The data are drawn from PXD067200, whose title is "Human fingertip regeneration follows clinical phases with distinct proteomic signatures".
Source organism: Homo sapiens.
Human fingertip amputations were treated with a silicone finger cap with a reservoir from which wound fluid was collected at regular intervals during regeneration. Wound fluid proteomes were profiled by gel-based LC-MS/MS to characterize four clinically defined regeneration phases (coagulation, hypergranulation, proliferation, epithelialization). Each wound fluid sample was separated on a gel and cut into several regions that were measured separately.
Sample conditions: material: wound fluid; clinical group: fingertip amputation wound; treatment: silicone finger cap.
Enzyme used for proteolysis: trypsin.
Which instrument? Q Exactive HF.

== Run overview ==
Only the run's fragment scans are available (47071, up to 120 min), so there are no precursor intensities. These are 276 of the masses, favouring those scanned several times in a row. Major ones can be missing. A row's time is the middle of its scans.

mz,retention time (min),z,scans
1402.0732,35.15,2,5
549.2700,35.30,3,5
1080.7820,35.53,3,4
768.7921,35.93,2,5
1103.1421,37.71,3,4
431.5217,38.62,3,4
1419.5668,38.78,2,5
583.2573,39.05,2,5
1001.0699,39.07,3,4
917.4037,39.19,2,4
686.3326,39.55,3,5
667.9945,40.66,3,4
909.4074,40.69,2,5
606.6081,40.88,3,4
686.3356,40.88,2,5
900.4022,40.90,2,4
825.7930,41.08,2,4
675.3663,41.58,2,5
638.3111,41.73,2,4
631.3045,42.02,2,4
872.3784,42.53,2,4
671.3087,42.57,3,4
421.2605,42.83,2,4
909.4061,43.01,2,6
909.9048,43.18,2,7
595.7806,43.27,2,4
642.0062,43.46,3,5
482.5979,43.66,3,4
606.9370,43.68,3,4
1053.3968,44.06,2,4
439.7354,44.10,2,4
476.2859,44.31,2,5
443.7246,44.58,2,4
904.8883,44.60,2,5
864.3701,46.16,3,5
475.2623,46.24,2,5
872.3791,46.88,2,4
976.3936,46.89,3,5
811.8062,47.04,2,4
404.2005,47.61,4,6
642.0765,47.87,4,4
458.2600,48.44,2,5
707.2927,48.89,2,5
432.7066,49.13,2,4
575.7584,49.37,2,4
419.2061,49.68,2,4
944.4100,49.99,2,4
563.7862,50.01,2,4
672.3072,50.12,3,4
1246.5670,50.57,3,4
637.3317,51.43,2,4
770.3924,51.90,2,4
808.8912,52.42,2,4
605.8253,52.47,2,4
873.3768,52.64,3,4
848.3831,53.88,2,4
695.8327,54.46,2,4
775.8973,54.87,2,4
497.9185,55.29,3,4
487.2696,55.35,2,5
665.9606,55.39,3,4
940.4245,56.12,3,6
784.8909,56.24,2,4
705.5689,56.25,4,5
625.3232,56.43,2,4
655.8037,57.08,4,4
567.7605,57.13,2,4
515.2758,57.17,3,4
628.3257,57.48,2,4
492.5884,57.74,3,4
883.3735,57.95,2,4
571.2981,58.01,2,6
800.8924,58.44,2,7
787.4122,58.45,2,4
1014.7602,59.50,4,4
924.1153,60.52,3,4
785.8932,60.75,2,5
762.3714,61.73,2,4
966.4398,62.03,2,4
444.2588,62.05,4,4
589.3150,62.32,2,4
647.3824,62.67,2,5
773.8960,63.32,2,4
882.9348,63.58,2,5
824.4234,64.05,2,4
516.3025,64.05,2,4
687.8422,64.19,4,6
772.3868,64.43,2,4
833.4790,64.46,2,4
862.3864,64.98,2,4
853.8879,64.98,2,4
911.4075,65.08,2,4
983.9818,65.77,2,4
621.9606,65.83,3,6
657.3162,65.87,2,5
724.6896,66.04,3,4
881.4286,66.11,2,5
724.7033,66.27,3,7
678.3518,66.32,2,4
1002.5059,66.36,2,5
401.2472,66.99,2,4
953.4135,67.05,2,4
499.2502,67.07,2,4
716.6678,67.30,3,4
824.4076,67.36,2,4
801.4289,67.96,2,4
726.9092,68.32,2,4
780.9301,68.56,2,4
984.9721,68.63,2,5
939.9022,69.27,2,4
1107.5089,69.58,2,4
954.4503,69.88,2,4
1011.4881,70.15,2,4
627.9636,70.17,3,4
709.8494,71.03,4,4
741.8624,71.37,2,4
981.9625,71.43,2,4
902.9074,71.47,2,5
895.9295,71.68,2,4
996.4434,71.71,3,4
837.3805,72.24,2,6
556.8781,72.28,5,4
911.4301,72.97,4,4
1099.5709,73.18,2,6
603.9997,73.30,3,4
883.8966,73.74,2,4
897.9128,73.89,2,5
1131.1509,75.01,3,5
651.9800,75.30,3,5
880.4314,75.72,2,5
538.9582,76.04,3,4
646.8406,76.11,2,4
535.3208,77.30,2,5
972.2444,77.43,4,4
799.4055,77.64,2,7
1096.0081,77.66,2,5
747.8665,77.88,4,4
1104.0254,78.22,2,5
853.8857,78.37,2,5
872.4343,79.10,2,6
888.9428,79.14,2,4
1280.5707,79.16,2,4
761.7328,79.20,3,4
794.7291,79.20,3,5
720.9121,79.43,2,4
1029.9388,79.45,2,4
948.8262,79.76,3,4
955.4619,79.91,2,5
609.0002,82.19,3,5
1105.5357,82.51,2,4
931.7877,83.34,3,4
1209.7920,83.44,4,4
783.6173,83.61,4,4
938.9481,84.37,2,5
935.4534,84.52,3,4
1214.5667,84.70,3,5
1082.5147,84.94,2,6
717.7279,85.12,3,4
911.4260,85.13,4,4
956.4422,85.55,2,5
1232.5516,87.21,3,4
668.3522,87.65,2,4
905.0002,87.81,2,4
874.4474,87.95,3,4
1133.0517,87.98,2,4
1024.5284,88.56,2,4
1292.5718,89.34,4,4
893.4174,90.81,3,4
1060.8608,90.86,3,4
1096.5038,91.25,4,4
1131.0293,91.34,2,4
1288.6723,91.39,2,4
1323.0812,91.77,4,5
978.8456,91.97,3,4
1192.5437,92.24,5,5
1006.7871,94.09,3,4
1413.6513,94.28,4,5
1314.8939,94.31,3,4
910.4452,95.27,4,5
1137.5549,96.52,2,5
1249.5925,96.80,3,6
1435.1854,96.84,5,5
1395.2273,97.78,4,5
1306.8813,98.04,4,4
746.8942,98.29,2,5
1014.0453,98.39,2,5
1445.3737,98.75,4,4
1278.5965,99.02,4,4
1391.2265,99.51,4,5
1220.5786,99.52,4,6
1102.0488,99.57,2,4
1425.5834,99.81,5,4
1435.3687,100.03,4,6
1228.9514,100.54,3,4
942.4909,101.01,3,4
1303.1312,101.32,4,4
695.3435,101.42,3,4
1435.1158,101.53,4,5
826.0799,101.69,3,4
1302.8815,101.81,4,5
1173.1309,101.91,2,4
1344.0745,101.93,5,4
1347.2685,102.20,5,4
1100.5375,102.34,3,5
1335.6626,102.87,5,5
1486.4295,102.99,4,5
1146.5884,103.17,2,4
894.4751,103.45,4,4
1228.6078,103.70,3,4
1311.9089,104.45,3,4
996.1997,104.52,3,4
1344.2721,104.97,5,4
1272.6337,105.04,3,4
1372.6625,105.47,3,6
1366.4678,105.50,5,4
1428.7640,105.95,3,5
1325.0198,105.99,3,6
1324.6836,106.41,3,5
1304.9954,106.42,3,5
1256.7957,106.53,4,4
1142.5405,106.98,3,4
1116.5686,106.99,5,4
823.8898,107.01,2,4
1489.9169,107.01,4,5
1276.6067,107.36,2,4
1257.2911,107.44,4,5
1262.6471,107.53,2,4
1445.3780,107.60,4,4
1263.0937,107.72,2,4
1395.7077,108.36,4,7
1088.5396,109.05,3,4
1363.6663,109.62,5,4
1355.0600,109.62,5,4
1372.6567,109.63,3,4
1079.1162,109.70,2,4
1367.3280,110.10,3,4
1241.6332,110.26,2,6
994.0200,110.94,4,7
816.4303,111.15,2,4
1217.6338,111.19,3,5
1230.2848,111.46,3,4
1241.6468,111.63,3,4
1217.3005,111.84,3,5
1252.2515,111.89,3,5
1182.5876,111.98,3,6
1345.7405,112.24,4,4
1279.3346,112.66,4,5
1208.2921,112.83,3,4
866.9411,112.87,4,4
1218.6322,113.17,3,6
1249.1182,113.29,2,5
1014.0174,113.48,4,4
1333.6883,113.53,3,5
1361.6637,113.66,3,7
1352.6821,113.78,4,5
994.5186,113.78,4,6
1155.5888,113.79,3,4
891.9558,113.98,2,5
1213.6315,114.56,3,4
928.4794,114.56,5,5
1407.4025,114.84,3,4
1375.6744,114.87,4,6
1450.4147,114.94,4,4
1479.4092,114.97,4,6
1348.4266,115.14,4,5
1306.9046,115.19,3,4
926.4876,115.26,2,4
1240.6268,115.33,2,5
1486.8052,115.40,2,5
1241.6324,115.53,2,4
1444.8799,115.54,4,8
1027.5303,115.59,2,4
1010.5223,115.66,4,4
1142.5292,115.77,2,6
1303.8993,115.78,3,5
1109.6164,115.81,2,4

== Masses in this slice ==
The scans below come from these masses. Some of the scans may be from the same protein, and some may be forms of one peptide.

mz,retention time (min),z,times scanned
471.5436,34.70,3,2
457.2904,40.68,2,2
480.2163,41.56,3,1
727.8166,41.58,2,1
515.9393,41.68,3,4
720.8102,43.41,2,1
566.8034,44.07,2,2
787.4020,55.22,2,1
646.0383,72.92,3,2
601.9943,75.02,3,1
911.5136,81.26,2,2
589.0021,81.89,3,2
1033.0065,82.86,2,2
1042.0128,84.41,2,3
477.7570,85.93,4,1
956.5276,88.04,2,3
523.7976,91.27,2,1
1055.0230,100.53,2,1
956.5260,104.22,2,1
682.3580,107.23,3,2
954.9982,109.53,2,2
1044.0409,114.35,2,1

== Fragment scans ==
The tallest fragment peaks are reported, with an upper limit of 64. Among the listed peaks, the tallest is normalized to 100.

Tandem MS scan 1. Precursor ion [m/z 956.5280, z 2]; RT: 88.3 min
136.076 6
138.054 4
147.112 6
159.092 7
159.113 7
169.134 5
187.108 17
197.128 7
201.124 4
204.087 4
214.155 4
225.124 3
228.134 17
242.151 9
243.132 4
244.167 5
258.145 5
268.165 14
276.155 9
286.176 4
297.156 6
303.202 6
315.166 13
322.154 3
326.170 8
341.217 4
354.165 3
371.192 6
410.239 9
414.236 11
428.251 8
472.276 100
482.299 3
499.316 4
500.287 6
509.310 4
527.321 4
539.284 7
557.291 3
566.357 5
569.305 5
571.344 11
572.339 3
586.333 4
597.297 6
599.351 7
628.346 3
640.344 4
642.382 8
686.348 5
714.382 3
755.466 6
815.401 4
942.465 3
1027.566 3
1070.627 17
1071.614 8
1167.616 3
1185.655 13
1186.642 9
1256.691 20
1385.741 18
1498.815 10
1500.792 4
Peaks accounted for:
147.112 y1
159.113 a2
169.134 VP-CO internal
187.108 b2
197.128 VP internal
214.155 QL-CO internal
225.124 LE-H2O internal
228.134 VQ internal
242.151 QL internal
243.132 LE internal
258.145 y2-H2O
268.165 b3-H2O
276.155 y2
286.176 b3
297.156 SVQ-H2O internal
315.166 SVQ internal
326.170 PVE internal
341.217 VQL internal
371.192 QLE internal
414.236 b4
428.251 SVQL internal
472.276 y4
500.287 PAFLA internal
509.310 b5-H2O
527.321 b5
571.344 y5
599.351 PAFLAV internal
642.382 y6
755.466 y7
1070.627 y10
1185.655 y11
1256.691 y12
1385.741 y13
1498.815 y14
Proposed peptide: VSVQLEAS(+27.99)PAFLAVPVEK (90%)
Source protein: Alpha-2-macroglobulin (A2M, P01023)

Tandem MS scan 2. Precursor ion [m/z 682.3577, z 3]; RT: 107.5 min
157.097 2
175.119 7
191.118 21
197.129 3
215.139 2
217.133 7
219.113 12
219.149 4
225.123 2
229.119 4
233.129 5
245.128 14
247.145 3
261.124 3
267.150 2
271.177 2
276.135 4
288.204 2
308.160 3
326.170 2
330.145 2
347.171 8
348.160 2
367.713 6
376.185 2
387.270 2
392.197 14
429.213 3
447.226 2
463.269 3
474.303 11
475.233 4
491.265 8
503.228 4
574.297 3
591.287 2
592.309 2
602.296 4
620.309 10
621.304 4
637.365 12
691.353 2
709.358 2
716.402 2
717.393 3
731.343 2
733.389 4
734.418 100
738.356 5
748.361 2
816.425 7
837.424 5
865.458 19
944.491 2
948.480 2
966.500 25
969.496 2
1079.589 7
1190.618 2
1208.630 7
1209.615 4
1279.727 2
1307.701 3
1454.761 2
Peaks accounted for:
175.119 y1
191.118 a2
197.129 LT-H2O internal
215.139 LT internal
217.133 PF-CO internal
219.113 b2
219.149 FV-CO internal
229.119 VE internal
233.129 PY-CO internal
245.128 PF internal
247.145 FV internal
261.124 PY internal
271.177 y2-NH3
276.135 FQ internal
288.204 y2
330.145 b3-NH3
347.171 b3
367.713 y6++
376.185 FVE internal
387.270 y3
392.197 PFF internal
447.226 PYSV internal
474.303 y4
491.265 PFFV internal
591.287 b5
620.309 PFFVE internal
637.365 y5
716.402 y6-H2O
717.393 y6-NH3
733.389 PFFVEL internal
734.418 y6
738.356 b6
837.424 b7
865.458 y7
966.500 y8
1079.589 y9
1190.618 y10-H2O
1208.630 y10
1307.701 y11
1454.761 y12
Proposed peptide: AFQPFFVELTMPYSVIR (99%)
Source protein: Alpha-2-macroglobulin (A2M, P01023) (or a close relative)

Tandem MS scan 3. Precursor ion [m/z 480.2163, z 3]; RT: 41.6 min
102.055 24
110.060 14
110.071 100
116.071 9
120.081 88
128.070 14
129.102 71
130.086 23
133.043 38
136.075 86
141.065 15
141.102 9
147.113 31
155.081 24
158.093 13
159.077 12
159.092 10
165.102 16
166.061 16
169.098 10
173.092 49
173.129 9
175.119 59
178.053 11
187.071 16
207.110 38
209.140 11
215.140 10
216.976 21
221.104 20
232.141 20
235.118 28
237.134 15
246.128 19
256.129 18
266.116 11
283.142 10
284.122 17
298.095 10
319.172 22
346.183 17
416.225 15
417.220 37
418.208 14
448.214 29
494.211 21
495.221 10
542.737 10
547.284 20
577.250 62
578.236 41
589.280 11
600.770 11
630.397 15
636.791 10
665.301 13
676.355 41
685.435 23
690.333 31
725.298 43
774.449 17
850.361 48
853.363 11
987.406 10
Peaks accounted for:
102.055 imm. E
110.071 imm. H
128.070 a1
133.043 imm. C(cam)
158.093 y1-NH3
175.119 y1
232.141 y2
256.129 a2
266.116 b2-H2O
284.122 b2
346.183 y3
417.220 y4
494.211 y8++
542.737 y9++
577.250 y5
589.280 b5
690.333 y6
850.361 y7
987.406 y8
Proposed peptide: (+26.02)-EQAPHC(+57.02)IC(+57.02)ANGR (85%)
Source protein: Alpha-2-macroglobulin (A2M, P01023)

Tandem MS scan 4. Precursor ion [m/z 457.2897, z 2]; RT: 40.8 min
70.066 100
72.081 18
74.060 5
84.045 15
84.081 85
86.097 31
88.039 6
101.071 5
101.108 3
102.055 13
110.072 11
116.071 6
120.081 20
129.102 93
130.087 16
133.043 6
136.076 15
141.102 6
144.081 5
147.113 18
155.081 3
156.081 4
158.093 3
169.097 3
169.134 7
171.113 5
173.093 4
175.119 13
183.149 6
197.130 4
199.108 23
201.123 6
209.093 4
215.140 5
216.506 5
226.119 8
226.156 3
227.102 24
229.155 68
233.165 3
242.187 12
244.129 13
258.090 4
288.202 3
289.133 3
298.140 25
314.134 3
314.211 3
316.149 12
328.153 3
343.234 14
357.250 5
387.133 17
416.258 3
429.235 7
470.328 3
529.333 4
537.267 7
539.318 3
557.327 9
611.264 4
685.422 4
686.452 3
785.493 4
Peaks accounted for:
70.066 imm. P
72.081 imm. V
74.060 imm. T
84.081 imm. K-NH3
86.097 imm. L/I
88.039 imm. D
101.108 a1
226.119 b2-H2O
227.102 b2-NH3
229.155 y2
244.129 b2
298.140 DTV-H2O internal
316.149 DTV internal
328.153 b3-NH3
357.250 y3
429.235 DTVI internal
470.328 y4
529.333 a5
539.318 b5-H2O
557.327 b5
685.422 b6
Proposed peptide: KDTVIKPL (95%)
Source protein: Alpha-2-macroglobulin (A2M, P01023)

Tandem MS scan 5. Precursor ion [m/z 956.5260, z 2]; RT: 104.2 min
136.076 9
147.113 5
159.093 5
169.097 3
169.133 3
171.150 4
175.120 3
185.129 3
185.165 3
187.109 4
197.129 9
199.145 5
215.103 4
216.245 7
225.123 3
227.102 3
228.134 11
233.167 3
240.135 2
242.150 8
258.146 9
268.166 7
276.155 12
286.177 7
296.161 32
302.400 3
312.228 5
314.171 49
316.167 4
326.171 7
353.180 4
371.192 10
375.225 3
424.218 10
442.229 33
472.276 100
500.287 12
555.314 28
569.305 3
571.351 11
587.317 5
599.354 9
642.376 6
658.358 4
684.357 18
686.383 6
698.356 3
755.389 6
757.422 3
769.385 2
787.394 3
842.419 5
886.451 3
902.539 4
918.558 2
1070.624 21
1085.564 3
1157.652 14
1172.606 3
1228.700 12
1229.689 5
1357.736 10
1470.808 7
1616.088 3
The same precursor as scan 1, but 16 min later. A modification may sit on another residue here, which would move the fragments between the two sites. The peaks in common include scan 1's y1, y2, y4, y5, y6 and y10.
Peaks accounted for:
147.113 y1
169.097 PA internal
169.133 VP-CO internal
185.129 LA internal
187.109 a2
197.129 VP internal
215.103 b2
228.134 VQ internal
242.150 QL internal
258.146 y2-H2O
268.166 AVP internal
276.155 y2
286.177 a3
296.161 b3-H2O
314.171 b3
316.167 PAF internal
326.171 PVE internal
353.180 QLE-H2O internal
371.192 QLE internal
375.225 y3
424.218 b4-H2O
442.229 b4
472.276 y4
500.287 PAFLA internal
555.314 b5
571.351 y5
599.354 PAFLAV internal
642.376 y6
684.357 b6
755.389 b7
842.419 b8
902.539 y8
1070.624 y10
1157.652 y11
1228.700 y12
1357.736 y13
1470.808 y14
Proposed peptide: (+27.99)-VSVQLEASPAFLAVPVEK (85%)
Source protein: Alpha-2-macroglobulin (A2M, P01023)

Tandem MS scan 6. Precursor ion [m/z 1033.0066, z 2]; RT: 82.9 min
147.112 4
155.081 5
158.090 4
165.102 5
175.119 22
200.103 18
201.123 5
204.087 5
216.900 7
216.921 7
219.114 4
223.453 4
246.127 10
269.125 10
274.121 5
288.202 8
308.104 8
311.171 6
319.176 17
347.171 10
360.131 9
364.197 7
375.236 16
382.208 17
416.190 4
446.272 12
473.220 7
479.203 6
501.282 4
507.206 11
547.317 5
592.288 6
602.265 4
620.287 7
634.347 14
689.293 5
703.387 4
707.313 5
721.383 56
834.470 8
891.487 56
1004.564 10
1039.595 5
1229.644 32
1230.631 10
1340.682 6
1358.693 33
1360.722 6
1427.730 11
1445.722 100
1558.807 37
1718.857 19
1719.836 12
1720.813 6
Peaks accounted for:
158.090 y1-NH3
175.119 y1
200.103 b3
201.123 LS internal
219.114 AF internal
246.127 C(+57.02)L-CO internal
274.121 C(+57.02)L internal
288.202 y2
308.104 FC(+57.02) internal
319.176 a4
347.171 b4
375.236 y3
446.272 y4
507.206 b5
547.317 y5
592.288 a6
602.265 b6-H2O
620.287 b6
634.347 y6
707.313 b7
721.383 y7
834.470 y8
891.487 y9
1004.564 y10
1229.644 y13
1340.682 y14-H2O
1358.693 y14
1427.730 y15-H2O
1445.722 y15
1558.807 y16
1718.857 y17
Proposed peptide: AGAFC(+57.02)LSED(-18.01)AGLGISSTASLR (85%)
Source protein: Alpha-2-macroglobulin (A2M, P01023) (or a close relative)

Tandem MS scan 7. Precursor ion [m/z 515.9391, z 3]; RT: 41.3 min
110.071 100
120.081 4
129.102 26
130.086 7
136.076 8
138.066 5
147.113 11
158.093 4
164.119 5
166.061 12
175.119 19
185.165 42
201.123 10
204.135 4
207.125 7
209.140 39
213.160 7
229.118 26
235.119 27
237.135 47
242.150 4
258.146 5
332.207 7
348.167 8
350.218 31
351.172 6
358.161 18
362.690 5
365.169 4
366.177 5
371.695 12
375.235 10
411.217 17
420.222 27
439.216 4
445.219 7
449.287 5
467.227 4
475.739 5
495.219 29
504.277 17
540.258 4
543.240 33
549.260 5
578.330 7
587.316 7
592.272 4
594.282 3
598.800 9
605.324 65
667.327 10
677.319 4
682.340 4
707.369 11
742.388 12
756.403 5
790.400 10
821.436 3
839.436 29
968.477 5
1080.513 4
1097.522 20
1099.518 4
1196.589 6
Peaks accounted for:
110.071 imm. H
158.093 y1-NH3
175.119 y1
185.165 a2
201.123 TV internal
207.125 PH-CO internal
209.140 VH-CO internal
213.160 b2
229.118 VE internal
235.119 PH internal
237.135 VH internal
332.207 b3-H2O
348.167 HVE-H2O internal
350.218 b3
358.161 VEE internal
362.690 y6-H2O++
366.177 HVE internal
371.695 y6++
375.235 y3
411.217 y7-H2O++
420.222 y7++
445.219 y11+++
449.287 b4
475.739 y8-H2O++
495.219 HVEE internal
504.277 y4
540.258 y9-H2O++
549.260 y9++
578.330 b5
587.316 y5-H2O
598.800 y10++
605.324 y5
667.327 y11++
707.369 b6
742.388 y6
839.436 y7
968.477 y8
1097.522 y9
1196.589 y10
Proposed peptide: LVHVEEPHTETVR (99%)
Source protein: Alpha-2-macroglobulin (A2M, P01023)

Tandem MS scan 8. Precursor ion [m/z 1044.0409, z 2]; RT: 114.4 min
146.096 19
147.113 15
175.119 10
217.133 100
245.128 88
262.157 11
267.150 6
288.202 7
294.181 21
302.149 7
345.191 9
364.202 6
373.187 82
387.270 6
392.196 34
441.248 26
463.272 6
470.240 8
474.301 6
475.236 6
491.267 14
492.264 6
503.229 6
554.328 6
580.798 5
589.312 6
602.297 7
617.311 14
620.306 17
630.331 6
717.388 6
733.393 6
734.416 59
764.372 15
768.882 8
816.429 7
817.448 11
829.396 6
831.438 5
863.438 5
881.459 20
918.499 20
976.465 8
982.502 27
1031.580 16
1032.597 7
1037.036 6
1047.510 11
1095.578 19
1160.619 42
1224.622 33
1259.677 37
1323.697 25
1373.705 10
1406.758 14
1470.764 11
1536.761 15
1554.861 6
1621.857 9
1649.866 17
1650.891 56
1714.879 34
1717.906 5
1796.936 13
Compared with scan 2, the neutral mass is about 42.02 Da heavier. Recurring here: scan 2's y1, y2, y3, y4 and y6.
Peaks accounted for:
175.119 y1
217.133 a2
245.128 b2
288.202 y2
345.191 a3
373.187 b3
387.270 y3
392.196 PFF internal
470.240 b4
474.301 y4
491.267 PFFV internal
589.312 a5
617.311 b5
620.306 PFFVE internal
717.388 y6-NH3
733.393 PFFVEL internal
734.416 y6
764.372 b6
863.438 b7
881.459 y7
918.499 y8-CH4SO
982.502 y8
1031.580 y9-CH4SO
1095.578 y9
1224.622 y10
1323.697 y11
1406.758 y12-CH4SO
1470.764 y12
1650.891 y14-CH4SO
1714.879 y14
Proposed peptide: (+26.02)-AFQPFFVELTM(+15.99)PYSVIR (90%)
Source protein: Alpha-2-macroglobulin (A2M, P01023) (or a close relative)

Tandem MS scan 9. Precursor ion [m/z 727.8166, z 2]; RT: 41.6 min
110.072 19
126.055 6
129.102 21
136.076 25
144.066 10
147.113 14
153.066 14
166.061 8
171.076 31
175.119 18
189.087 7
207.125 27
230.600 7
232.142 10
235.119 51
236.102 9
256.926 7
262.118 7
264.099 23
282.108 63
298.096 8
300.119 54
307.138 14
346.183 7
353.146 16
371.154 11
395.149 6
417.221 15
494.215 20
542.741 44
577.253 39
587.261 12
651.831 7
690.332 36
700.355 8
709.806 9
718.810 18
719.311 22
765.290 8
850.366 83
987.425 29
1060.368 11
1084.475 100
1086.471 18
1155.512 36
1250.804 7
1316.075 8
Compared with scan 3, this peptide measures about 15.99 Da heavier. Recurring here: that scan's y3, y4, y5, y6, y7, y8, y8++ and y9++. Shifted by that mass: that scan's b2 to 300.119.
Peaks accounted for:
110.072 imm. H
144.066 a1
175.119 y1
207.125 PH-CO internal
232.142 y2
235.119 PH internal
282.108 b2-H2O
298.096 HC(+57.02) internal
300.119 b2
346.183 y3
353.146 b3-H2O
371.154 b3
395.149 PHC(+57.02) internal
417.221 y4
494.215 y8++
542.741 y9++
577.253 y5
587.261 b5-H2O
690.332 y6
718.810 precursor-H2O++
719.311 precursor-NH3++
765.290 b6
850.366 y7
987.425 y8
1084.475 y9
1155.512 y10
Proposed peptide: (+42.01)-EQAPHC(+57.02)IC(+57.02)ANGR (70%)
Source protein: Alpha-2-macroglobulin (A2M, P01023), if the peptide is right

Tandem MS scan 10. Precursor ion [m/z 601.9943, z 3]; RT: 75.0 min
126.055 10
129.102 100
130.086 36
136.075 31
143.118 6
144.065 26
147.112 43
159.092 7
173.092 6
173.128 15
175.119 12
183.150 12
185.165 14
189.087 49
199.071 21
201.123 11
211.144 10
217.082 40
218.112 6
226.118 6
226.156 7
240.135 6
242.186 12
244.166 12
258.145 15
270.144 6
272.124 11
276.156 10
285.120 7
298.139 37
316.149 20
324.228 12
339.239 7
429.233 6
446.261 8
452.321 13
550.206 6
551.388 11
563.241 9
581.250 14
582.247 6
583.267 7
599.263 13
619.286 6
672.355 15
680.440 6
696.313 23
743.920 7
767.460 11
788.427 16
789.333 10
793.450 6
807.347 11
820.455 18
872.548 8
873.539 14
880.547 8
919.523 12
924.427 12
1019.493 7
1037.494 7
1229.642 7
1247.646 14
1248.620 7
Peaks accounted for:
129.102 y1-H2O
130.086 y1-NH3
147.112 y1
173.128 TV-CO internal
183.150 PL-CO internal
189.087 a2
199.071 b2-H2O
201.123 TV internal
211.144 PL internal
217.082 b2
226.156 KP internal
242.186 IK internal
258.145 y2-H2O
276.156 y2
298.139 b3-H2O
316.149 b3
324.228 PLL internal
339.239 IKP internal
429.233 b4
446.261 y4
452.321 IKPL internal
550.206 PE(+23.96)GLE internal
581.250 y5-H2O
599.263 y5
696.313 y6
767.460 b7
807.347 y7-H2O
880.547 b8
924.427 y8
1019.493 y9-H2O
1037.494 y9
1229.642 y11-H2O
1247.646 y11
Proposed peptide: DTVIKPLLVEPEGLEK plus an aluminium ion in place of three protons (+23.958 Da), site not determined (90%)
Source protein: Alpha-2-macroglobulin (A2M, P01023)

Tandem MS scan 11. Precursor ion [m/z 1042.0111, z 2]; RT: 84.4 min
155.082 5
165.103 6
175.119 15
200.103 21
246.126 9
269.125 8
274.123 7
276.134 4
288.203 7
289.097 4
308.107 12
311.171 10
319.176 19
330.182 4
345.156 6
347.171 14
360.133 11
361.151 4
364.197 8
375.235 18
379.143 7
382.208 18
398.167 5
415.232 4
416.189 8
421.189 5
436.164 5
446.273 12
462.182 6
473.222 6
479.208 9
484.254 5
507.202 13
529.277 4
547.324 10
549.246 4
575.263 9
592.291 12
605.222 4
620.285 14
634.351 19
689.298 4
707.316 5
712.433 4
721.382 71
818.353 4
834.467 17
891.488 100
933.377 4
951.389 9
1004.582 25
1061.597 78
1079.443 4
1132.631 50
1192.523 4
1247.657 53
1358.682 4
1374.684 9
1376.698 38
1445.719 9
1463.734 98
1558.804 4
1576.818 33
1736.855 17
Relative to scan 6, this peptide measures about 18.01 Da heavier. Recurring here: scan 6's y3, y4, y5, y6, y7, y8, y9 and y10. Shifted by that mass: that scan's y13 to 1247.657, y14 to 1376.698, y15 to 1463.734, y16 to 1576.818, y17 to 1736.855.
Peaks accounted for:
175.119 y1
200.103 b3
246.126 C(+57.02)L-CO internal
274.123 C(+57.02)L internal
276.134 GAF internal
288.203 y2
308.107 FC(+57.02) internal
319.176 a4
347.171 b4
361.151 C(+57.02)LS internal
375.235 y3
379.143 AFC(+57.02) internal
421.189 FC(+57.02)L internal
436.164 GAFC(+57.02) internal
446.273 y4
479.208 a5
507.202 b5
547.324 y5
592.291 a6
620.285 b6
634.351 y6
707.316 b7
721.382 y7
818.353 b8-H2O
834.467 y8
891.488 y9
933.377 b9-H2O
951.389 b9
1004.582 y10
1061.597 y11
1079.443 b11
1132.631 y12
1192.523 b12
1247.657 y13
1358.682 y14-H2O
1376.698 y14
1445.719 y15-H2O
1463.734 y15
1558.804 y16-H2O
1576.818 y16
1736.855 y17
Proposed peptide: AGAFC(+57.02)LSEDAGLGISSTASLR (99%)
Source protein: Alpha-2-macroglobulin (A2M, P01023) (or a close relative)

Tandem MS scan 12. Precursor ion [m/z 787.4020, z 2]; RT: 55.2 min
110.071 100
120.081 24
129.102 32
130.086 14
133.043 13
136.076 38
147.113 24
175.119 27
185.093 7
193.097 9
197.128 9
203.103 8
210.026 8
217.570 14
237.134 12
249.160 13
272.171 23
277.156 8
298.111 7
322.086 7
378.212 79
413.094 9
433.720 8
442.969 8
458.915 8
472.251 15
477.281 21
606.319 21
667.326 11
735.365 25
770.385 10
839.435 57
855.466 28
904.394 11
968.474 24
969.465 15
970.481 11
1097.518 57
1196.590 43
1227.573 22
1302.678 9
Relative to scan 7, this peptide measures about 27.99 Da heavier. The peaks in common include that scan's y1, y7, y8, y9, y10 and y11++. Moved by the same mass: that scan's b3 to 378.212, b4 to 477.281, b5 to 606.319, b6 to 735.365.
Peaks accounted for:
110.071 imm. H
175.119 y1
237.134 VH internal
378.212 b3
477.281 b4
606.319 b5
667.326 y11++
735.365 b6
839.435 y7
968.474 y8
969.465 b8
1097.518 y9
1196.590 y10
Proposed peptide: (+27.99)-LVHVEEPHTETVR (80%)
Source protein: Alpha-2-macroglobulin (A2M, P01023), if the peptide is right

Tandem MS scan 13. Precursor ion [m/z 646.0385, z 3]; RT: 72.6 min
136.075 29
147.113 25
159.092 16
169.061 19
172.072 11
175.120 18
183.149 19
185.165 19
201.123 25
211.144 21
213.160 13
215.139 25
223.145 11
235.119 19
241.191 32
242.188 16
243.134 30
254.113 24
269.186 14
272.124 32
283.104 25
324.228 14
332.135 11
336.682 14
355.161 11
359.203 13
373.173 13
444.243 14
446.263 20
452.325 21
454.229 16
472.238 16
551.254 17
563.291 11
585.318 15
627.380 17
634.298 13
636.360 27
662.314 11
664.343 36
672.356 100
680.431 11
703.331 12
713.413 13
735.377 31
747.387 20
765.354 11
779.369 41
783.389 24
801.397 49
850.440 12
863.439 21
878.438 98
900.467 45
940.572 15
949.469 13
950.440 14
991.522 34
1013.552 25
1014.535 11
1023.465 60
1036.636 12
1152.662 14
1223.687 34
Peaks accounted for:
147.113 y1
254.113 b2-H2O
272.124 b2
324.228 PLL internal
336.682 y6++
355.161 b3-H2O
373.173 b3
444.243 a4
446.263 y4
452.325 IKPL internal
454.229 b4-H2O
472.238 b4
585.318 b5
672.356 y6
713.413 b6
783.389 y7-H2O
801.397 y7
900.467 y8
1013.552 y9
1036.636 b9
1223.687 y11
Proposed peptide: (+27.99)-KDTVIKPLLVEPEGLEK (60%) / K(+27.99)DTVIKPLLVEPEGLEK (25%)
Source protein: Alpha-2-macroglobulin (A2M, P01023)

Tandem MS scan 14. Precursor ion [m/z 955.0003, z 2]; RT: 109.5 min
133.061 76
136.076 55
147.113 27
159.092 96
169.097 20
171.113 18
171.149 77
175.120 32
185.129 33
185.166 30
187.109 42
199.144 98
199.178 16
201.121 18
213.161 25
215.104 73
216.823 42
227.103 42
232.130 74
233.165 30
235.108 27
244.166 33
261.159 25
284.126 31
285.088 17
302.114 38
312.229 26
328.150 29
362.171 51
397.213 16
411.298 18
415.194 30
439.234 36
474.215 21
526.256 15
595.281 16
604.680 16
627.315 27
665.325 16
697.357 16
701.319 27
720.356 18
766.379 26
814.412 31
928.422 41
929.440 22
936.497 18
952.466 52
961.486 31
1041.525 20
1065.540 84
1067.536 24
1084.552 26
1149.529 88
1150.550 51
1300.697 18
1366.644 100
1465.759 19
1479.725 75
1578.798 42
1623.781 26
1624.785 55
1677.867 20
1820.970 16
Peaks accounted for:
133.061 y1
136.076 imm. Y
159.092 imm. W
215.104 y2-NH3
232.130 y2
312.229 LVV internal
328.150 PET internal
411.298 LVVV internal
415.194 IWD internal
439.234 b3
627.315 PETWI internal
665.325 b5
766.379 b6
952.466 b7
1065.540 b8
1366.644 b10
1479.725 b11
1578.798 b12
1677.867 b13
Proposed peptide: KYFPETWIWDLVVVN (99%)
Source protein: Alpha-2-macroglobulin (A2M, P01023)

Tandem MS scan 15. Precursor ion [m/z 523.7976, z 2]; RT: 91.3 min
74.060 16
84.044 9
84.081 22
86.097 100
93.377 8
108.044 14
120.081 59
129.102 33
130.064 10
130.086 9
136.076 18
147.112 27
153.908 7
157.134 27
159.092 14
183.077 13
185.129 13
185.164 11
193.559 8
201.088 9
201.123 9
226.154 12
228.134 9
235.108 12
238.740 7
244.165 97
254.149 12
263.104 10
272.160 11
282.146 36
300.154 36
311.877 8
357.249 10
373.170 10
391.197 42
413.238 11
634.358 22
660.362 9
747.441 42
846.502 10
Peaks accounted for:
74.060 imm. T
84.081 imm. K-NH3
86.097 imm. L/I
129.102 y1-H2O
130.086 y1-NH3
136.076 imm. Y
147.112 y1
183.077 b2-H2O
201.088 b2
201.123 TV internal
226.154 y2-H2O
228.134 LN internal
244.165 y2
272.160 a3
282.146 b3-H2O
300.154 b3
357.249 y3
391.197 LNY internal
413.238 b4
634.358 y5
747.441 y6
846.502 y7
Proposed peptide: (+27.99)-ATVLNYLPK (75%) / AT(+27.99)VLNYLPK (10%)
Source protein: Alpha-2-macroglobulin (A2M, P01023) (or a close relative)

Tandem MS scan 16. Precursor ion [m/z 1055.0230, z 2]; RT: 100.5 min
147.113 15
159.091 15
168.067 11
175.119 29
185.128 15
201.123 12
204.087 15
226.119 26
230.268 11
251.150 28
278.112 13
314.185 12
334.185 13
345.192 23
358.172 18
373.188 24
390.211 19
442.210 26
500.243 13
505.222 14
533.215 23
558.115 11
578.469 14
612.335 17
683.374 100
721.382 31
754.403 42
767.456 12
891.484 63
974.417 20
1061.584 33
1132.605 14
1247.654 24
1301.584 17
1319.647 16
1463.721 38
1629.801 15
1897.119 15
Peaks accounted for:
175.119 y1
226.119 b3
345.192 a4
373.188 b4
505.222 a5
533.215 b5
721.382 y7
891.484 y9
1061.584 y11
1247.654 y13
1463.721 y15
Proposed peptide: (+26.02)-AGAFC(+57.02)LSEDAGLGISSTASLR (35%)
Source protein: Alpha-2-macroglobulin (A2M, P01023) (or a close relative), if the peptide is right

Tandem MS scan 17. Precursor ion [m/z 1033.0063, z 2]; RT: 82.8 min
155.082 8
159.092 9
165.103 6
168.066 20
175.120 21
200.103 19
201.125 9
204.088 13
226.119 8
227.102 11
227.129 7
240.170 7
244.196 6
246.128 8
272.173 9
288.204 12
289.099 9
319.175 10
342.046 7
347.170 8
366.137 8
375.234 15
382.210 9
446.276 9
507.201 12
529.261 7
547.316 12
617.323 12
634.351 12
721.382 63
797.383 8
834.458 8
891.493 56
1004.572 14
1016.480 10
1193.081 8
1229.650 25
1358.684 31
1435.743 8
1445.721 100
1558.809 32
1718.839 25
Same precursor as scan 6 and at about the same time. Recurring here: that scan's y8, y9, y10, y13, y14, y15, y16 and y17.
Peaks accounted for:
175.120 y1
200.103 b3
201.125 LS internal
288.204 y2
319.175 a4
347.170 b4
375.234 y3
446.276 y4
507.201 b5
547.316 y5
617.323 y6-NH3
634.351 y6
721.382 y7
834.458 y8
891.493 y9
1004.572 y10
1229.650 y13
1358.684 y14
1445.721 y15
1558.809 y16
1718.839 y17
Proposed peptide: AGAFC(+57.02)LSED(-18.01)AGLGISSTASLR (85%)
Source protein: Alpha-2-macroglobulin (A2M, P01023) (or a close relative)

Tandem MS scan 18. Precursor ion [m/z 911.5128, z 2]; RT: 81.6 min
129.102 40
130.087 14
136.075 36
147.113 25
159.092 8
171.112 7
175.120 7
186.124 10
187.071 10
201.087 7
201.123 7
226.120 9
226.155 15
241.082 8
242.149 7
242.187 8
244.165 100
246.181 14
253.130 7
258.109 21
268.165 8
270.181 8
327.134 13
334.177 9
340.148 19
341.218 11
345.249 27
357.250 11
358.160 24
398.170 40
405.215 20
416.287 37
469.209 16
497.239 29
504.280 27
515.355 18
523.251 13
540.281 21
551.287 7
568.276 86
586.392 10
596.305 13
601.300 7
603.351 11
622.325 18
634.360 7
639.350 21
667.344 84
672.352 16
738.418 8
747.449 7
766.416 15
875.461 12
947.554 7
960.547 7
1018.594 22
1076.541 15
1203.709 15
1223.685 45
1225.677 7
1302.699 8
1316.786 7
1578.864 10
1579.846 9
Peaks accounted for:
129.102 y1-H2O
130.087 y1-NH3
136.075 imm. Y
147.113 y1
187.071 b2
226.155 y2-H2O
244.165 y2
258.109 b3
357.250 y3
504.280 LNYL internal
601.300 b6-H2O
634.360 y5
875.461 b8
947.554 y8
1018.594 y9
1203.709 y10
1302.699 b12
1316.786 y11
1578.864 b14
Proposed peptide: GEAFTLK(+57.02)ATVLNYLPK (90%)
Source protein: Alpha-2-macroglobulin (A2M, P01023)

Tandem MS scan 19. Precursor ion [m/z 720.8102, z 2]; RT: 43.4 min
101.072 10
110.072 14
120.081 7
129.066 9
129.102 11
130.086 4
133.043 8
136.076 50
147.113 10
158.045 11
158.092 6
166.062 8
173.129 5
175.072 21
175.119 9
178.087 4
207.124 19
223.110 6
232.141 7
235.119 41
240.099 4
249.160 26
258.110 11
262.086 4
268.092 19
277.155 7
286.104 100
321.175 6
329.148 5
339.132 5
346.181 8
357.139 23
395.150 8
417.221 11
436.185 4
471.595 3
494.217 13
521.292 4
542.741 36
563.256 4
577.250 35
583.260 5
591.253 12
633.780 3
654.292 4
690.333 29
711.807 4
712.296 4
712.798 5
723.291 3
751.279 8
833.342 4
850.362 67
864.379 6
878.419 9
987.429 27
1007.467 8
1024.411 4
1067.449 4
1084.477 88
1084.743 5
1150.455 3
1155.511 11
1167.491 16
Relative to scan 3, this peptide measures about 1.98 Da heavier. Shared peaks include scan 3's y2, y3, y4, y5, y6, y7, y8++ and y9++. Moved by the same mass: that scan's b2 to 286.104, b5 to 591.253.
Peaks accounted for:
101.072 imm. Q
110.072 imm. H
133.043 imm. C(cam)
158.045 b1
158.092 y1-NH3
175.119 y1
207.124 PH-CO internal
232.141 y2
235.119 PH internal
258.110 a2
268.092 b2-H2O
286.104 b2
329.148 a3
339.132 b3-H2O
346.181 y3
357.139 b3
395.150 PHC(+57.02) internal
417.221 y4
436.185 b4-H2O
494.217 y8++
542.741 y9++
563.256 a5
577.250 y5
591.253 b5
633.780 y11-NH3++
690.333 y6
711.807 precursor-H2O++
712.296 precursor-NH3++
712.798 precursor-NH3++ isotope
723.291 a6
751.279 b6
833.342 y7-NH3
850.362 y7
864.379 b7
987.429 y8
1024.411 b8
1067.449 y9-NH3
1084.477 y9
1155.511 y10
Proposed peptide: (+27.99)-EQAPHC(+57.02)IC(+57.02)ANGR (85%)
Source protein: Alpha-2-macroglobulin (A2M, P01023)

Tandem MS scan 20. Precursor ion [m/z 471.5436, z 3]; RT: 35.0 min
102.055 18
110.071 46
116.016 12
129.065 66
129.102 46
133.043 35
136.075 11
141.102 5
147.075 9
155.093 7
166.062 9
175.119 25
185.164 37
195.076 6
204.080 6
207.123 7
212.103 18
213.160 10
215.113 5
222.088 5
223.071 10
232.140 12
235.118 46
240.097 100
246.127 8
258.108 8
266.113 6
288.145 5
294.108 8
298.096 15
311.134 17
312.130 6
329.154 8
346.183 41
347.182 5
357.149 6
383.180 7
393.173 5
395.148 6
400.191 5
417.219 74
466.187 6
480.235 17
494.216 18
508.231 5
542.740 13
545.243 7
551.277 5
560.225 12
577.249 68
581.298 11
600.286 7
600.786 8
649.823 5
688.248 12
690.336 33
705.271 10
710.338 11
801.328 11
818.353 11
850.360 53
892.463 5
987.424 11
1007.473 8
Compared with scan 3, the neutral mass is about 26.02 Da lighter. The peaks in common include scan 3's y3, y4, y5, y6, y7, y8, y8++ and y9++. Moved by the same mass: scan 3's b2 to 258.108.
Peaks accounted for:
102.055 a1
110.071 imm. H
133.043 imm. C(cam)
175.119 y1
207.123 PH-CO internal
215.113 y2-NH3
232.140 y2
235.118 PH internal
240.097 b2-H2O
258.108 b2
298.096 HC(+57.02) internal
311.134 b3-H2O
329.154 y3-NH3
346.183 y3
395.148 PHC(+57.02) internal
400.191 y4-NH3
417.219 y4
466.187 APHC(+57.02) internal
494.216 y8++
508.231 PHC(+57.02)I internal
542.740 y9++
545.243 b5-H2O
560.225 y5-NH3
577.249 y5
690.336 y6
705.271 b6-H2O
818.353 b7-H2O
850.360 y7
987.424 y8
Proposed peptide: EQAPHC(+57.02)IC(+57.02)ANGR (99%)
Source protein: Alpha-2-macroglobulin (A2M, P01023)

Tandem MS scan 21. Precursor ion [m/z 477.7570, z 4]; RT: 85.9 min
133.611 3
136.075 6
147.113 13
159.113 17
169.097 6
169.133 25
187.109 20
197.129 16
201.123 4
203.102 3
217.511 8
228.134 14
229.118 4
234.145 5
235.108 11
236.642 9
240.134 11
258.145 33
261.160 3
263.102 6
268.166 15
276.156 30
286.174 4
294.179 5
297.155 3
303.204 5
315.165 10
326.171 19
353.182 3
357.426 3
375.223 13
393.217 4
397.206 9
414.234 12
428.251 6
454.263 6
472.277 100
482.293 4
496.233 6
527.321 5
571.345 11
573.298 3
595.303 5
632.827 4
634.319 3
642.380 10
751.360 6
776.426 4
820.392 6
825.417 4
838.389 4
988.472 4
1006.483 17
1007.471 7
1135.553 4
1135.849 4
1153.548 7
Compared with scan 5, the neutral mass is about 4.04 Da lighter. Shared peaks include that scan's y1, y2, y3, y4, y5 and y6. Moved by the same mass: scan 5's b7 to 751.360, b8 to 838.389.
Peaks accounted for:
147.113 y1
159.113 a2
169.097 b2-H2O
169.133 VP-CO internal
187.109 b2
197.129 VP internal
201.123 VE-CO internal
228.134 VQ internal
229.118 VE internal
236.642 y4++
258.145 y2-H2O
261.160 FL internal
268.166 b3-H2O
276.156 y2
286.174 b3
297.155 SVQ-H2O internal
315.165 SVQ internal
326.171 PVE internal
375.223 y3
397.206 b4-NH3
414.234 b4
428.251 SVQL internal
454.263 y4-H2O
472.277 y4
527.321 b5
571.345 y5
642.380 y6
751.360 b7
838.389 b8
988.472 b10-H2O
1006.483 b10
1153.548 b11
Proposed peptide: VSVQLEASPAFLAVPVEK with an aluminium ion in place of three protons (+23.958 Da) (unlocalised) (90%)
Source protein: Alpha-2-macroglobulin (A2M, P01023)

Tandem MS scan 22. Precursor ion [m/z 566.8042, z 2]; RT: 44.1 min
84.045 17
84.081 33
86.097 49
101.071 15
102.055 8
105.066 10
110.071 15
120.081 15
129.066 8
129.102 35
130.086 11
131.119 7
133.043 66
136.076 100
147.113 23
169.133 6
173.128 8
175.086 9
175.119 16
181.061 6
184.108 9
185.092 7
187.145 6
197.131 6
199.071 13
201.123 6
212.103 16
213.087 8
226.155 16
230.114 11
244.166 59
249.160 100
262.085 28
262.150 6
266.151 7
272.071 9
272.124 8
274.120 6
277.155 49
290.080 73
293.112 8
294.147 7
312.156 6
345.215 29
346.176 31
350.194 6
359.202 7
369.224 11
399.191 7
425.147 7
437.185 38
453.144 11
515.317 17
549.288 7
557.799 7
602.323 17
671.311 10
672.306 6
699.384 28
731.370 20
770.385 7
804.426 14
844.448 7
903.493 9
Peaks accounted for:
84.045 imm. Q-NH3
84.081 imm. K-NH3
101.071 a1
129.102 y1-H2O
130.086 y1-NH3
147.113 y1
212.103 b2-H2O
213.087 b2-NH3
226.155 y2-H2O
230.114 b2
244.166 y2
249.160 y5-H2O++
312.156 b3-NH3
345.215 y3
350.194 y6-H2O++
359.202 y6++
399.191 b4-NH3
515.317 y5
557.799 precursor-H2O++
671.311 b6-H2O
672.306 b6-NH3
699.384 y6-H2O
770.385 b7-H2O
804.426 y7
903.493 y8
Proposed peptide: QTVSW(+15.99)AVTPK (90%)
Source protein: Alpha-2-macroglobulin (A2M, P01023)

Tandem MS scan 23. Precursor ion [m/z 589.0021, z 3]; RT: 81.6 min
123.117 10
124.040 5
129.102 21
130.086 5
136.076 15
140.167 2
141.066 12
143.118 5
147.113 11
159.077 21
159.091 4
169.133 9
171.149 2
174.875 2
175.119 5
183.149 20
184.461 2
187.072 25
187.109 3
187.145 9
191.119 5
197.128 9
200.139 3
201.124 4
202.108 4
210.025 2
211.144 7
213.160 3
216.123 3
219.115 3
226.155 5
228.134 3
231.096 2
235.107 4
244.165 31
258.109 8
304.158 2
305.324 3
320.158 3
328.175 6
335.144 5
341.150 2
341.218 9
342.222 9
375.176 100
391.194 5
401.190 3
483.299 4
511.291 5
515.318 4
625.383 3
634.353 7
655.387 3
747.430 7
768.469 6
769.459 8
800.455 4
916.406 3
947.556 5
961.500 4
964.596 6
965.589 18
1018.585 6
Compared with scan 18, this peptide measures about 57.03 Da lighter. The peaks in common include scan 18's b2, b3, y1, y2, y5, y8 and y9.
Peaks accounted for:
129.102 y1-H2O
130.086 y1-NH3
136.076 imm. Y
147.113 y1
159.077 a2
187.072 b2
226.155 y2-H2O
244.165 y2
258.109 b3
320.158 AFT internal
391.194 LNY internal
634.353 y5
747.430 y6
947.556 y8
1018.585 y9
Proposed peptide: GEAFTLKATVLNYLPK (99%)
Source protein: Alpha-2-macroglobulin (A2M, P01023)

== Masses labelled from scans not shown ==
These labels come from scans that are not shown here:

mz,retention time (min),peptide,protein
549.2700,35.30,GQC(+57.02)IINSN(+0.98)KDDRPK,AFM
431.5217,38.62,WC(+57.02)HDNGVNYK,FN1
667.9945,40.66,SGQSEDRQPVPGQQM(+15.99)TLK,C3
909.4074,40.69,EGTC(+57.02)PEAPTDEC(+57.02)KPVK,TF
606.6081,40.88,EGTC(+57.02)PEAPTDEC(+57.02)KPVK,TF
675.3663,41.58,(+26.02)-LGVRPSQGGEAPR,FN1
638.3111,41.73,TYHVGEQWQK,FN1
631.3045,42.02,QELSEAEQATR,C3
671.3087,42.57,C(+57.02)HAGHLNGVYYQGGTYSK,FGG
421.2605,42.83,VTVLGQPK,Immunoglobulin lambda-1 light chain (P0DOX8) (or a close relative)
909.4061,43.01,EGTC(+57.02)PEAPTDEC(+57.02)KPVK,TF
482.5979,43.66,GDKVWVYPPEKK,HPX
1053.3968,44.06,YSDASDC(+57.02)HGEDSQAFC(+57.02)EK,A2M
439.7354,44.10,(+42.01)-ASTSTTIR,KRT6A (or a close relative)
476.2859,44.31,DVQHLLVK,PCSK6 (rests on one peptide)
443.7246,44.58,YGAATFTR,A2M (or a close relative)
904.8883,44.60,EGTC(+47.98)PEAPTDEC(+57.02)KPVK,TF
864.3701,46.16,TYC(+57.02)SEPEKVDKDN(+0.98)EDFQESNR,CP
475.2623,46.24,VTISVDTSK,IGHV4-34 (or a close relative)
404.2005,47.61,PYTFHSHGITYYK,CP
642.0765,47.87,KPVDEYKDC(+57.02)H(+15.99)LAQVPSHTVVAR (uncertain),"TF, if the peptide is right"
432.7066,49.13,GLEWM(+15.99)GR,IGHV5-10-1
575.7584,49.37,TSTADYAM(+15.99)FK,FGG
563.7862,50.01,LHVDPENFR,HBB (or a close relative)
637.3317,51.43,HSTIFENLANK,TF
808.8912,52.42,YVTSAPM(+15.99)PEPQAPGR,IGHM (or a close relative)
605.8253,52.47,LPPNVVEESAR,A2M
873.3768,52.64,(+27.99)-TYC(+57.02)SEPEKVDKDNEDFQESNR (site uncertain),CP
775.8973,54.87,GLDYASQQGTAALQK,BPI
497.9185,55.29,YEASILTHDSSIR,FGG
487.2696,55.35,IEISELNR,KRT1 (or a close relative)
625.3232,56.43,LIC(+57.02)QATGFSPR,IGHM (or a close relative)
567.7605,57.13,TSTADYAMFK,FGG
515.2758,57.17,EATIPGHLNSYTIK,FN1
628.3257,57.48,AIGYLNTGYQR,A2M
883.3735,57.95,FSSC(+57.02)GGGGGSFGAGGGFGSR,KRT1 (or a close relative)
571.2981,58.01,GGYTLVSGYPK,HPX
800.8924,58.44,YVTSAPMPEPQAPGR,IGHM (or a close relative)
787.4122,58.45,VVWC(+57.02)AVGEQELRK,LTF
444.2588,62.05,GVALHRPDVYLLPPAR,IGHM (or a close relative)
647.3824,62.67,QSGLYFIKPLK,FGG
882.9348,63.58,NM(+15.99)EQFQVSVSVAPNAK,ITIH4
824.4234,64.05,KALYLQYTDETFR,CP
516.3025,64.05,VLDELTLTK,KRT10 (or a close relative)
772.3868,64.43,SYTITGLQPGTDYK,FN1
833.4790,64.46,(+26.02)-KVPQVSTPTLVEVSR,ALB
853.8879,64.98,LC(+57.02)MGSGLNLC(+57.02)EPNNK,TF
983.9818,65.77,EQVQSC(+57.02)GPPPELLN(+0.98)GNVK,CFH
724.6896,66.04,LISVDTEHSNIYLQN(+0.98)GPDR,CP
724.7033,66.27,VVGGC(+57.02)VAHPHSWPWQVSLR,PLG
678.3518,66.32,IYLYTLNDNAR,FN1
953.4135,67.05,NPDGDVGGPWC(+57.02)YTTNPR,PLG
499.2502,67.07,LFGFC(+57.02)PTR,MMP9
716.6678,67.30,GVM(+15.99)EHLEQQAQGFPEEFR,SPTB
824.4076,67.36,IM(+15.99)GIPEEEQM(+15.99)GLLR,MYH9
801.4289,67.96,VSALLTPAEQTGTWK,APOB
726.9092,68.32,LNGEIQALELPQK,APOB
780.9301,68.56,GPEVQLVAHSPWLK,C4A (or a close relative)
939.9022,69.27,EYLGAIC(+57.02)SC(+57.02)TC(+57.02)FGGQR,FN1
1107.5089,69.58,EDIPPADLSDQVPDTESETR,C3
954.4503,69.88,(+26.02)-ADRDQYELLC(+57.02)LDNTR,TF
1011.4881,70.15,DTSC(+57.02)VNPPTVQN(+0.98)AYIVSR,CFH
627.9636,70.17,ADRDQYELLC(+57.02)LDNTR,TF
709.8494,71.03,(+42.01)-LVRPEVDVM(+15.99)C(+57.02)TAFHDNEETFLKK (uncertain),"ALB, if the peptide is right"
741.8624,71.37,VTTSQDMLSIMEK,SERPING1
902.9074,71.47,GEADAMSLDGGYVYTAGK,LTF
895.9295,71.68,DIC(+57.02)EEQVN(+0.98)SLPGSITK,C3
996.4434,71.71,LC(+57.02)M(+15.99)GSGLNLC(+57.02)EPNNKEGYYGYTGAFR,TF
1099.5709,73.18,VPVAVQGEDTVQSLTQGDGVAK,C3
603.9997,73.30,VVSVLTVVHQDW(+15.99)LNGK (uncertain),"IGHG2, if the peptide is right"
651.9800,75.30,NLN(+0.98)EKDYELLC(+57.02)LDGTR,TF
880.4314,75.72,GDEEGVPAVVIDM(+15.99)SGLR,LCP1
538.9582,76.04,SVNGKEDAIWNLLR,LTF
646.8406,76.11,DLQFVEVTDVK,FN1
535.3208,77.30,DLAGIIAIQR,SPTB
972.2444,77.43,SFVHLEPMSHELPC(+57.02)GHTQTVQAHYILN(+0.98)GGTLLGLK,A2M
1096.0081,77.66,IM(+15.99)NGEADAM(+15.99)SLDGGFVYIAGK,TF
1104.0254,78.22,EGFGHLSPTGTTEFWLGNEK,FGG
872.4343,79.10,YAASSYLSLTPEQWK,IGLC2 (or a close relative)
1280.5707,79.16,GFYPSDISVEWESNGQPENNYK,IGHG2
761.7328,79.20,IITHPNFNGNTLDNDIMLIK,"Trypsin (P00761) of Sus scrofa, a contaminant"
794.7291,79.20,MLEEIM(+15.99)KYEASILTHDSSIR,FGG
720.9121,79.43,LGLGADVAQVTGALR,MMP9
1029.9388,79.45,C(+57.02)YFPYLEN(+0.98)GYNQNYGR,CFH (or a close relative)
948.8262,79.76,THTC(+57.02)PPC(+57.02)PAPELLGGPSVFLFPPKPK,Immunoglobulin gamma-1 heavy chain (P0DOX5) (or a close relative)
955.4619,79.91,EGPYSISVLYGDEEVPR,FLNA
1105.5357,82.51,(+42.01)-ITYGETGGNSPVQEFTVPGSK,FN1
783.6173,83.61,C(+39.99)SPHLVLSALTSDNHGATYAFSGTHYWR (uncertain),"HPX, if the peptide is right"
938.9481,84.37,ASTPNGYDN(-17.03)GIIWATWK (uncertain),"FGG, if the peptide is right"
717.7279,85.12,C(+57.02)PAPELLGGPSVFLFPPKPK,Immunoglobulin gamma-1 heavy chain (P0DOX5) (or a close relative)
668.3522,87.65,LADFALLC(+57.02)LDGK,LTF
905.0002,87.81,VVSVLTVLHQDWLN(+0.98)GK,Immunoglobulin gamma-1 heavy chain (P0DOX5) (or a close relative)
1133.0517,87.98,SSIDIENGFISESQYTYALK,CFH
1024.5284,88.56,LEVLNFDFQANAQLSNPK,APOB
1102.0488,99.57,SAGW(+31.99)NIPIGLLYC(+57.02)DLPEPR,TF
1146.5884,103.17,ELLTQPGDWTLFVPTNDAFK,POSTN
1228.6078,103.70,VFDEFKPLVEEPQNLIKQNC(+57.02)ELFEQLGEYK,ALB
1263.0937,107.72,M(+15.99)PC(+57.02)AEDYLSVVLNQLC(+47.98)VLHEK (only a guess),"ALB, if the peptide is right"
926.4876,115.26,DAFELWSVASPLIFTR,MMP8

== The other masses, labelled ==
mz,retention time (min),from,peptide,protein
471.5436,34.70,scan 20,EQAPHC(+57.02)IC(+57.02)ANGR,A2M
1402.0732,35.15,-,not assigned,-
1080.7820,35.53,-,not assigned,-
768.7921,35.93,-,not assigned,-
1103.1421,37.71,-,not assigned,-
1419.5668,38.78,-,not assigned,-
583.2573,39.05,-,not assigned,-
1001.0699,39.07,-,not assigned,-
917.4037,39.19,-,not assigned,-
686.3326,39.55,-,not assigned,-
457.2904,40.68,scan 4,KDTVIKPL,A2M
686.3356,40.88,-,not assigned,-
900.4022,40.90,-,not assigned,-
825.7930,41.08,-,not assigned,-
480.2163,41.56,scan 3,(+26.02)-EQAPHC(+57.02)IC(+57.02)ANGR,A2M
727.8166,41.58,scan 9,(+42.01)-EQAPHC(+57.02)IC(+57.02)ANGR (uncertain),"A2M, if the peptide is right"
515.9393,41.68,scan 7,LVHVEEPHTETVR,A2M
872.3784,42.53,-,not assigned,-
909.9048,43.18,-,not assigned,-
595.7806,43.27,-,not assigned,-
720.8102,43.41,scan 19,(+27.99)-EQAPHC(+57.02)IC(+57.02)ANGR,A2M
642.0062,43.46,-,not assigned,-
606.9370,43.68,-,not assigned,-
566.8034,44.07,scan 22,QTVSW(+15.99)AVTPK,A2M
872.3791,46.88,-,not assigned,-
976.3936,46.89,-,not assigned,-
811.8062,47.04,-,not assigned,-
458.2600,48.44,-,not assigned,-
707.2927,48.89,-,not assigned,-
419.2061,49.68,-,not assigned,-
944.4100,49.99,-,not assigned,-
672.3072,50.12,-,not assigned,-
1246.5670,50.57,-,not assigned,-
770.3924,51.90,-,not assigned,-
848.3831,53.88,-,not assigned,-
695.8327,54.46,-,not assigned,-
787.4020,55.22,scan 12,(+27.99)-LVHVEEPHTETVR (uncertain),"A2M, if the peptide is right"
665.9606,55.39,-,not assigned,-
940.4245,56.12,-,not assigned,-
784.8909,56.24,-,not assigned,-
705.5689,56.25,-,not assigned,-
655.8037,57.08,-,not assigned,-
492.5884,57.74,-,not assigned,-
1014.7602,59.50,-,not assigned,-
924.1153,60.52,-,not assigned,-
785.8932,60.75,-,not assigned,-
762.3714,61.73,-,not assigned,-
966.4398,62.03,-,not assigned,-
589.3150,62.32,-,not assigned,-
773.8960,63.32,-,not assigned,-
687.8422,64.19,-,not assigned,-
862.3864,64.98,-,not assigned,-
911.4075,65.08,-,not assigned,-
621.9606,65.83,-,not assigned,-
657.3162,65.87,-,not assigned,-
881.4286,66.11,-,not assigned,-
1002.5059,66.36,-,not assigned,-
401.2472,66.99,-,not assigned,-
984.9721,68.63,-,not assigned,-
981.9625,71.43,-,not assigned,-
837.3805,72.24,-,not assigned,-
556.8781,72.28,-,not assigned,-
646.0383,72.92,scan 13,(+27.99)-KDTVIKPLLVEPEGLEK (site uncertain),A2M
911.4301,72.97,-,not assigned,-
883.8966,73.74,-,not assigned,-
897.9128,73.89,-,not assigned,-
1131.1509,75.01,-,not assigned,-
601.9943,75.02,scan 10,DTVIKPLLVEPEGLEK with an aluminium ion in place of three protons (+23.958 Da) (unlocalised),A2M
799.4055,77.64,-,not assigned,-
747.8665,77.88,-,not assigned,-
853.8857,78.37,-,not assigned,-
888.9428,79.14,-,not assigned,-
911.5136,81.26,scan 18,GEAFTLK(+57.02)ATVLNYLPK,A2M
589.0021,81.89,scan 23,GEAFTLKATVLNYLPK,A2M
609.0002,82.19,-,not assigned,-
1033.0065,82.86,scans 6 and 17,AGAFC(+57.02)LSED(-18.01)AGLGISSTASLR,A2M (or a close relative)
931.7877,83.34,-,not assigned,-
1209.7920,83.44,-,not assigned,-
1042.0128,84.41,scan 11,AGAFC(+57.02)LSEDAGLGISSTASLR,A2M (or a close relative)
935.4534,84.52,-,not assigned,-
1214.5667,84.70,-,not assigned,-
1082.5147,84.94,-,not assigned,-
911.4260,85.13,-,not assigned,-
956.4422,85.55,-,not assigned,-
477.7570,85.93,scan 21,"VSVQLEASPAFLAVPVEK plus an aluminium ion in place of three protons (+23.958 Da), site not determined",A2M
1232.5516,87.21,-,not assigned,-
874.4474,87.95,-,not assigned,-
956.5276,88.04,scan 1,VSVQLEAS(+27.99)PAFLAVPVEK,A2M
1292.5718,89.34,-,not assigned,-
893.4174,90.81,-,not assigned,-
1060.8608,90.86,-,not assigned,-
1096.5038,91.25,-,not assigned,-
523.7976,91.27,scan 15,(+27.99)-ATVLNYLPK (site uncertain),A2M (or a close relative)
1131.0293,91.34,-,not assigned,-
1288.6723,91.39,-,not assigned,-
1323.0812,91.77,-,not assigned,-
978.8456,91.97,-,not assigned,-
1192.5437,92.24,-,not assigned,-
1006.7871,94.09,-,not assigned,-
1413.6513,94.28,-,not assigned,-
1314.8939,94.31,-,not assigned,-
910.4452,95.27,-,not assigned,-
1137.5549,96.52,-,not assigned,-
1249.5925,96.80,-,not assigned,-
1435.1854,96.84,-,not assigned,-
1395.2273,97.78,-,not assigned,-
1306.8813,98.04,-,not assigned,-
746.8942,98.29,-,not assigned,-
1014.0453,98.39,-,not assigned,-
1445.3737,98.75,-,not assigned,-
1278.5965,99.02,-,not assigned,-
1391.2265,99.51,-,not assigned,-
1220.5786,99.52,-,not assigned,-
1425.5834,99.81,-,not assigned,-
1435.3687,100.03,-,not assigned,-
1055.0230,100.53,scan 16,(+26.02)-AGAFC(+57.02)LSEDAGLGISSTASLR (only a guess),"A2M (or a close relative), if the peptide is right"
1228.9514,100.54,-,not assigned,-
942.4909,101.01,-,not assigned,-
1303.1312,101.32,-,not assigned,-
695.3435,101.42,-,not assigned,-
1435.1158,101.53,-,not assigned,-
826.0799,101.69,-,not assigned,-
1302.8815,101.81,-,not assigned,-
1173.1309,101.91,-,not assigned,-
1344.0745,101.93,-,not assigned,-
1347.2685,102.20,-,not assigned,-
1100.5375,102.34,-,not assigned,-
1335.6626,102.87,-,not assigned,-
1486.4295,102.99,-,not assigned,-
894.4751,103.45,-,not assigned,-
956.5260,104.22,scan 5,(+27.99)-VSVQLEASPAFLAVPVEK,A2M
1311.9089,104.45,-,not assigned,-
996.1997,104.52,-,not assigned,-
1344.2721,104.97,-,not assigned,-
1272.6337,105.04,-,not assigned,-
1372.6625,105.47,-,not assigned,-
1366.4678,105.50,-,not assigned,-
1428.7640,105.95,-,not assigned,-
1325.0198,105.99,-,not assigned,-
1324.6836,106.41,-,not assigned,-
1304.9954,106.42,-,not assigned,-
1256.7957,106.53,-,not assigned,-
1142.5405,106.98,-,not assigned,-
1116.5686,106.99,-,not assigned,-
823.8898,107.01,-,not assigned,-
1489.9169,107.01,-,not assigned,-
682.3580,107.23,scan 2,AFQPFFVELTMPYSVIR,A2M (or a close relative)
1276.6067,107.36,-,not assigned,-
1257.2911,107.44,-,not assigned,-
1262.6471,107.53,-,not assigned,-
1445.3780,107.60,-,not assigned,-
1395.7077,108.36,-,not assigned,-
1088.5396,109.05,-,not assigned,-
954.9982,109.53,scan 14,KYFPETWIWDLVVVN,A2M
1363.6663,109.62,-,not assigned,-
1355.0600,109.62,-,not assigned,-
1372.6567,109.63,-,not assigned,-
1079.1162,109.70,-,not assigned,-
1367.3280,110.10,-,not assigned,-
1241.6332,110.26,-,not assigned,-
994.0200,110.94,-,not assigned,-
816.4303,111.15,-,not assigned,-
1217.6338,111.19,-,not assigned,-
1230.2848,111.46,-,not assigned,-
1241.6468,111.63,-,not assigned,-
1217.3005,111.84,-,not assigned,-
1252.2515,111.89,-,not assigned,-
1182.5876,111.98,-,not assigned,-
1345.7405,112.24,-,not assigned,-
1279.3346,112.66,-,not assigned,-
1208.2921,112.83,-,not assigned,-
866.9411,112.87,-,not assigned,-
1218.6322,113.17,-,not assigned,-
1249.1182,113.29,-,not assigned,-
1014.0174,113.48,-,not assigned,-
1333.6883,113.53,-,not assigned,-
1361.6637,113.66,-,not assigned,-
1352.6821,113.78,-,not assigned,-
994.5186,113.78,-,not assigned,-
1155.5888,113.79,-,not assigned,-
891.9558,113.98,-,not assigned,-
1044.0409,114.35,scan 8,(+26.02)-AFQPFFVELTM(+15.99)PYSVIR,A2M (or a close relative)
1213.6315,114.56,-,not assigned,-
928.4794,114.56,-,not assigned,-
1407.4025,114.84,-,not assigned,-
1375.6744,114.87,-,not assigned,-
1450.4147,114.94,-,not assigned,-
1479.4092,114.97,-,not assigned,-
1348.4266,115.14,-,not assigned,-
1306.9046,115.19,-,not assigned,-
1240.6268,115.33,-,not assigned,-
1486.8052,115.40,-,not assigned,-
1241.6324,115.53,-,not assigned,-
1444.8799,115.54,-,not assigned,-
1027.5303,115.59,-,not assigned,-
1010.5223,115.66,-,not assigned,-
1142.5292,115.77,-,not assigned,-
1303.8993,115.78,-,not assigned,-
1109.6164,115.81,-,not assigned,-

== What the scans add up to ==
- Scans 1, 2, 3, 4, 5, 6, 7, 8, 10, 11, 13, 14, 15, 17, 18, 19, 20, 21, 22 and 23: 12 peptides of Alpha-2-macroglobulin (A2M, P01023). These scans cover residues 720-747, 767-820, 824-863 and 896-912 of its 1474 residues. 3 of the peptides could also come from a close relative. Scans 9, 12 and 16 may belong here too.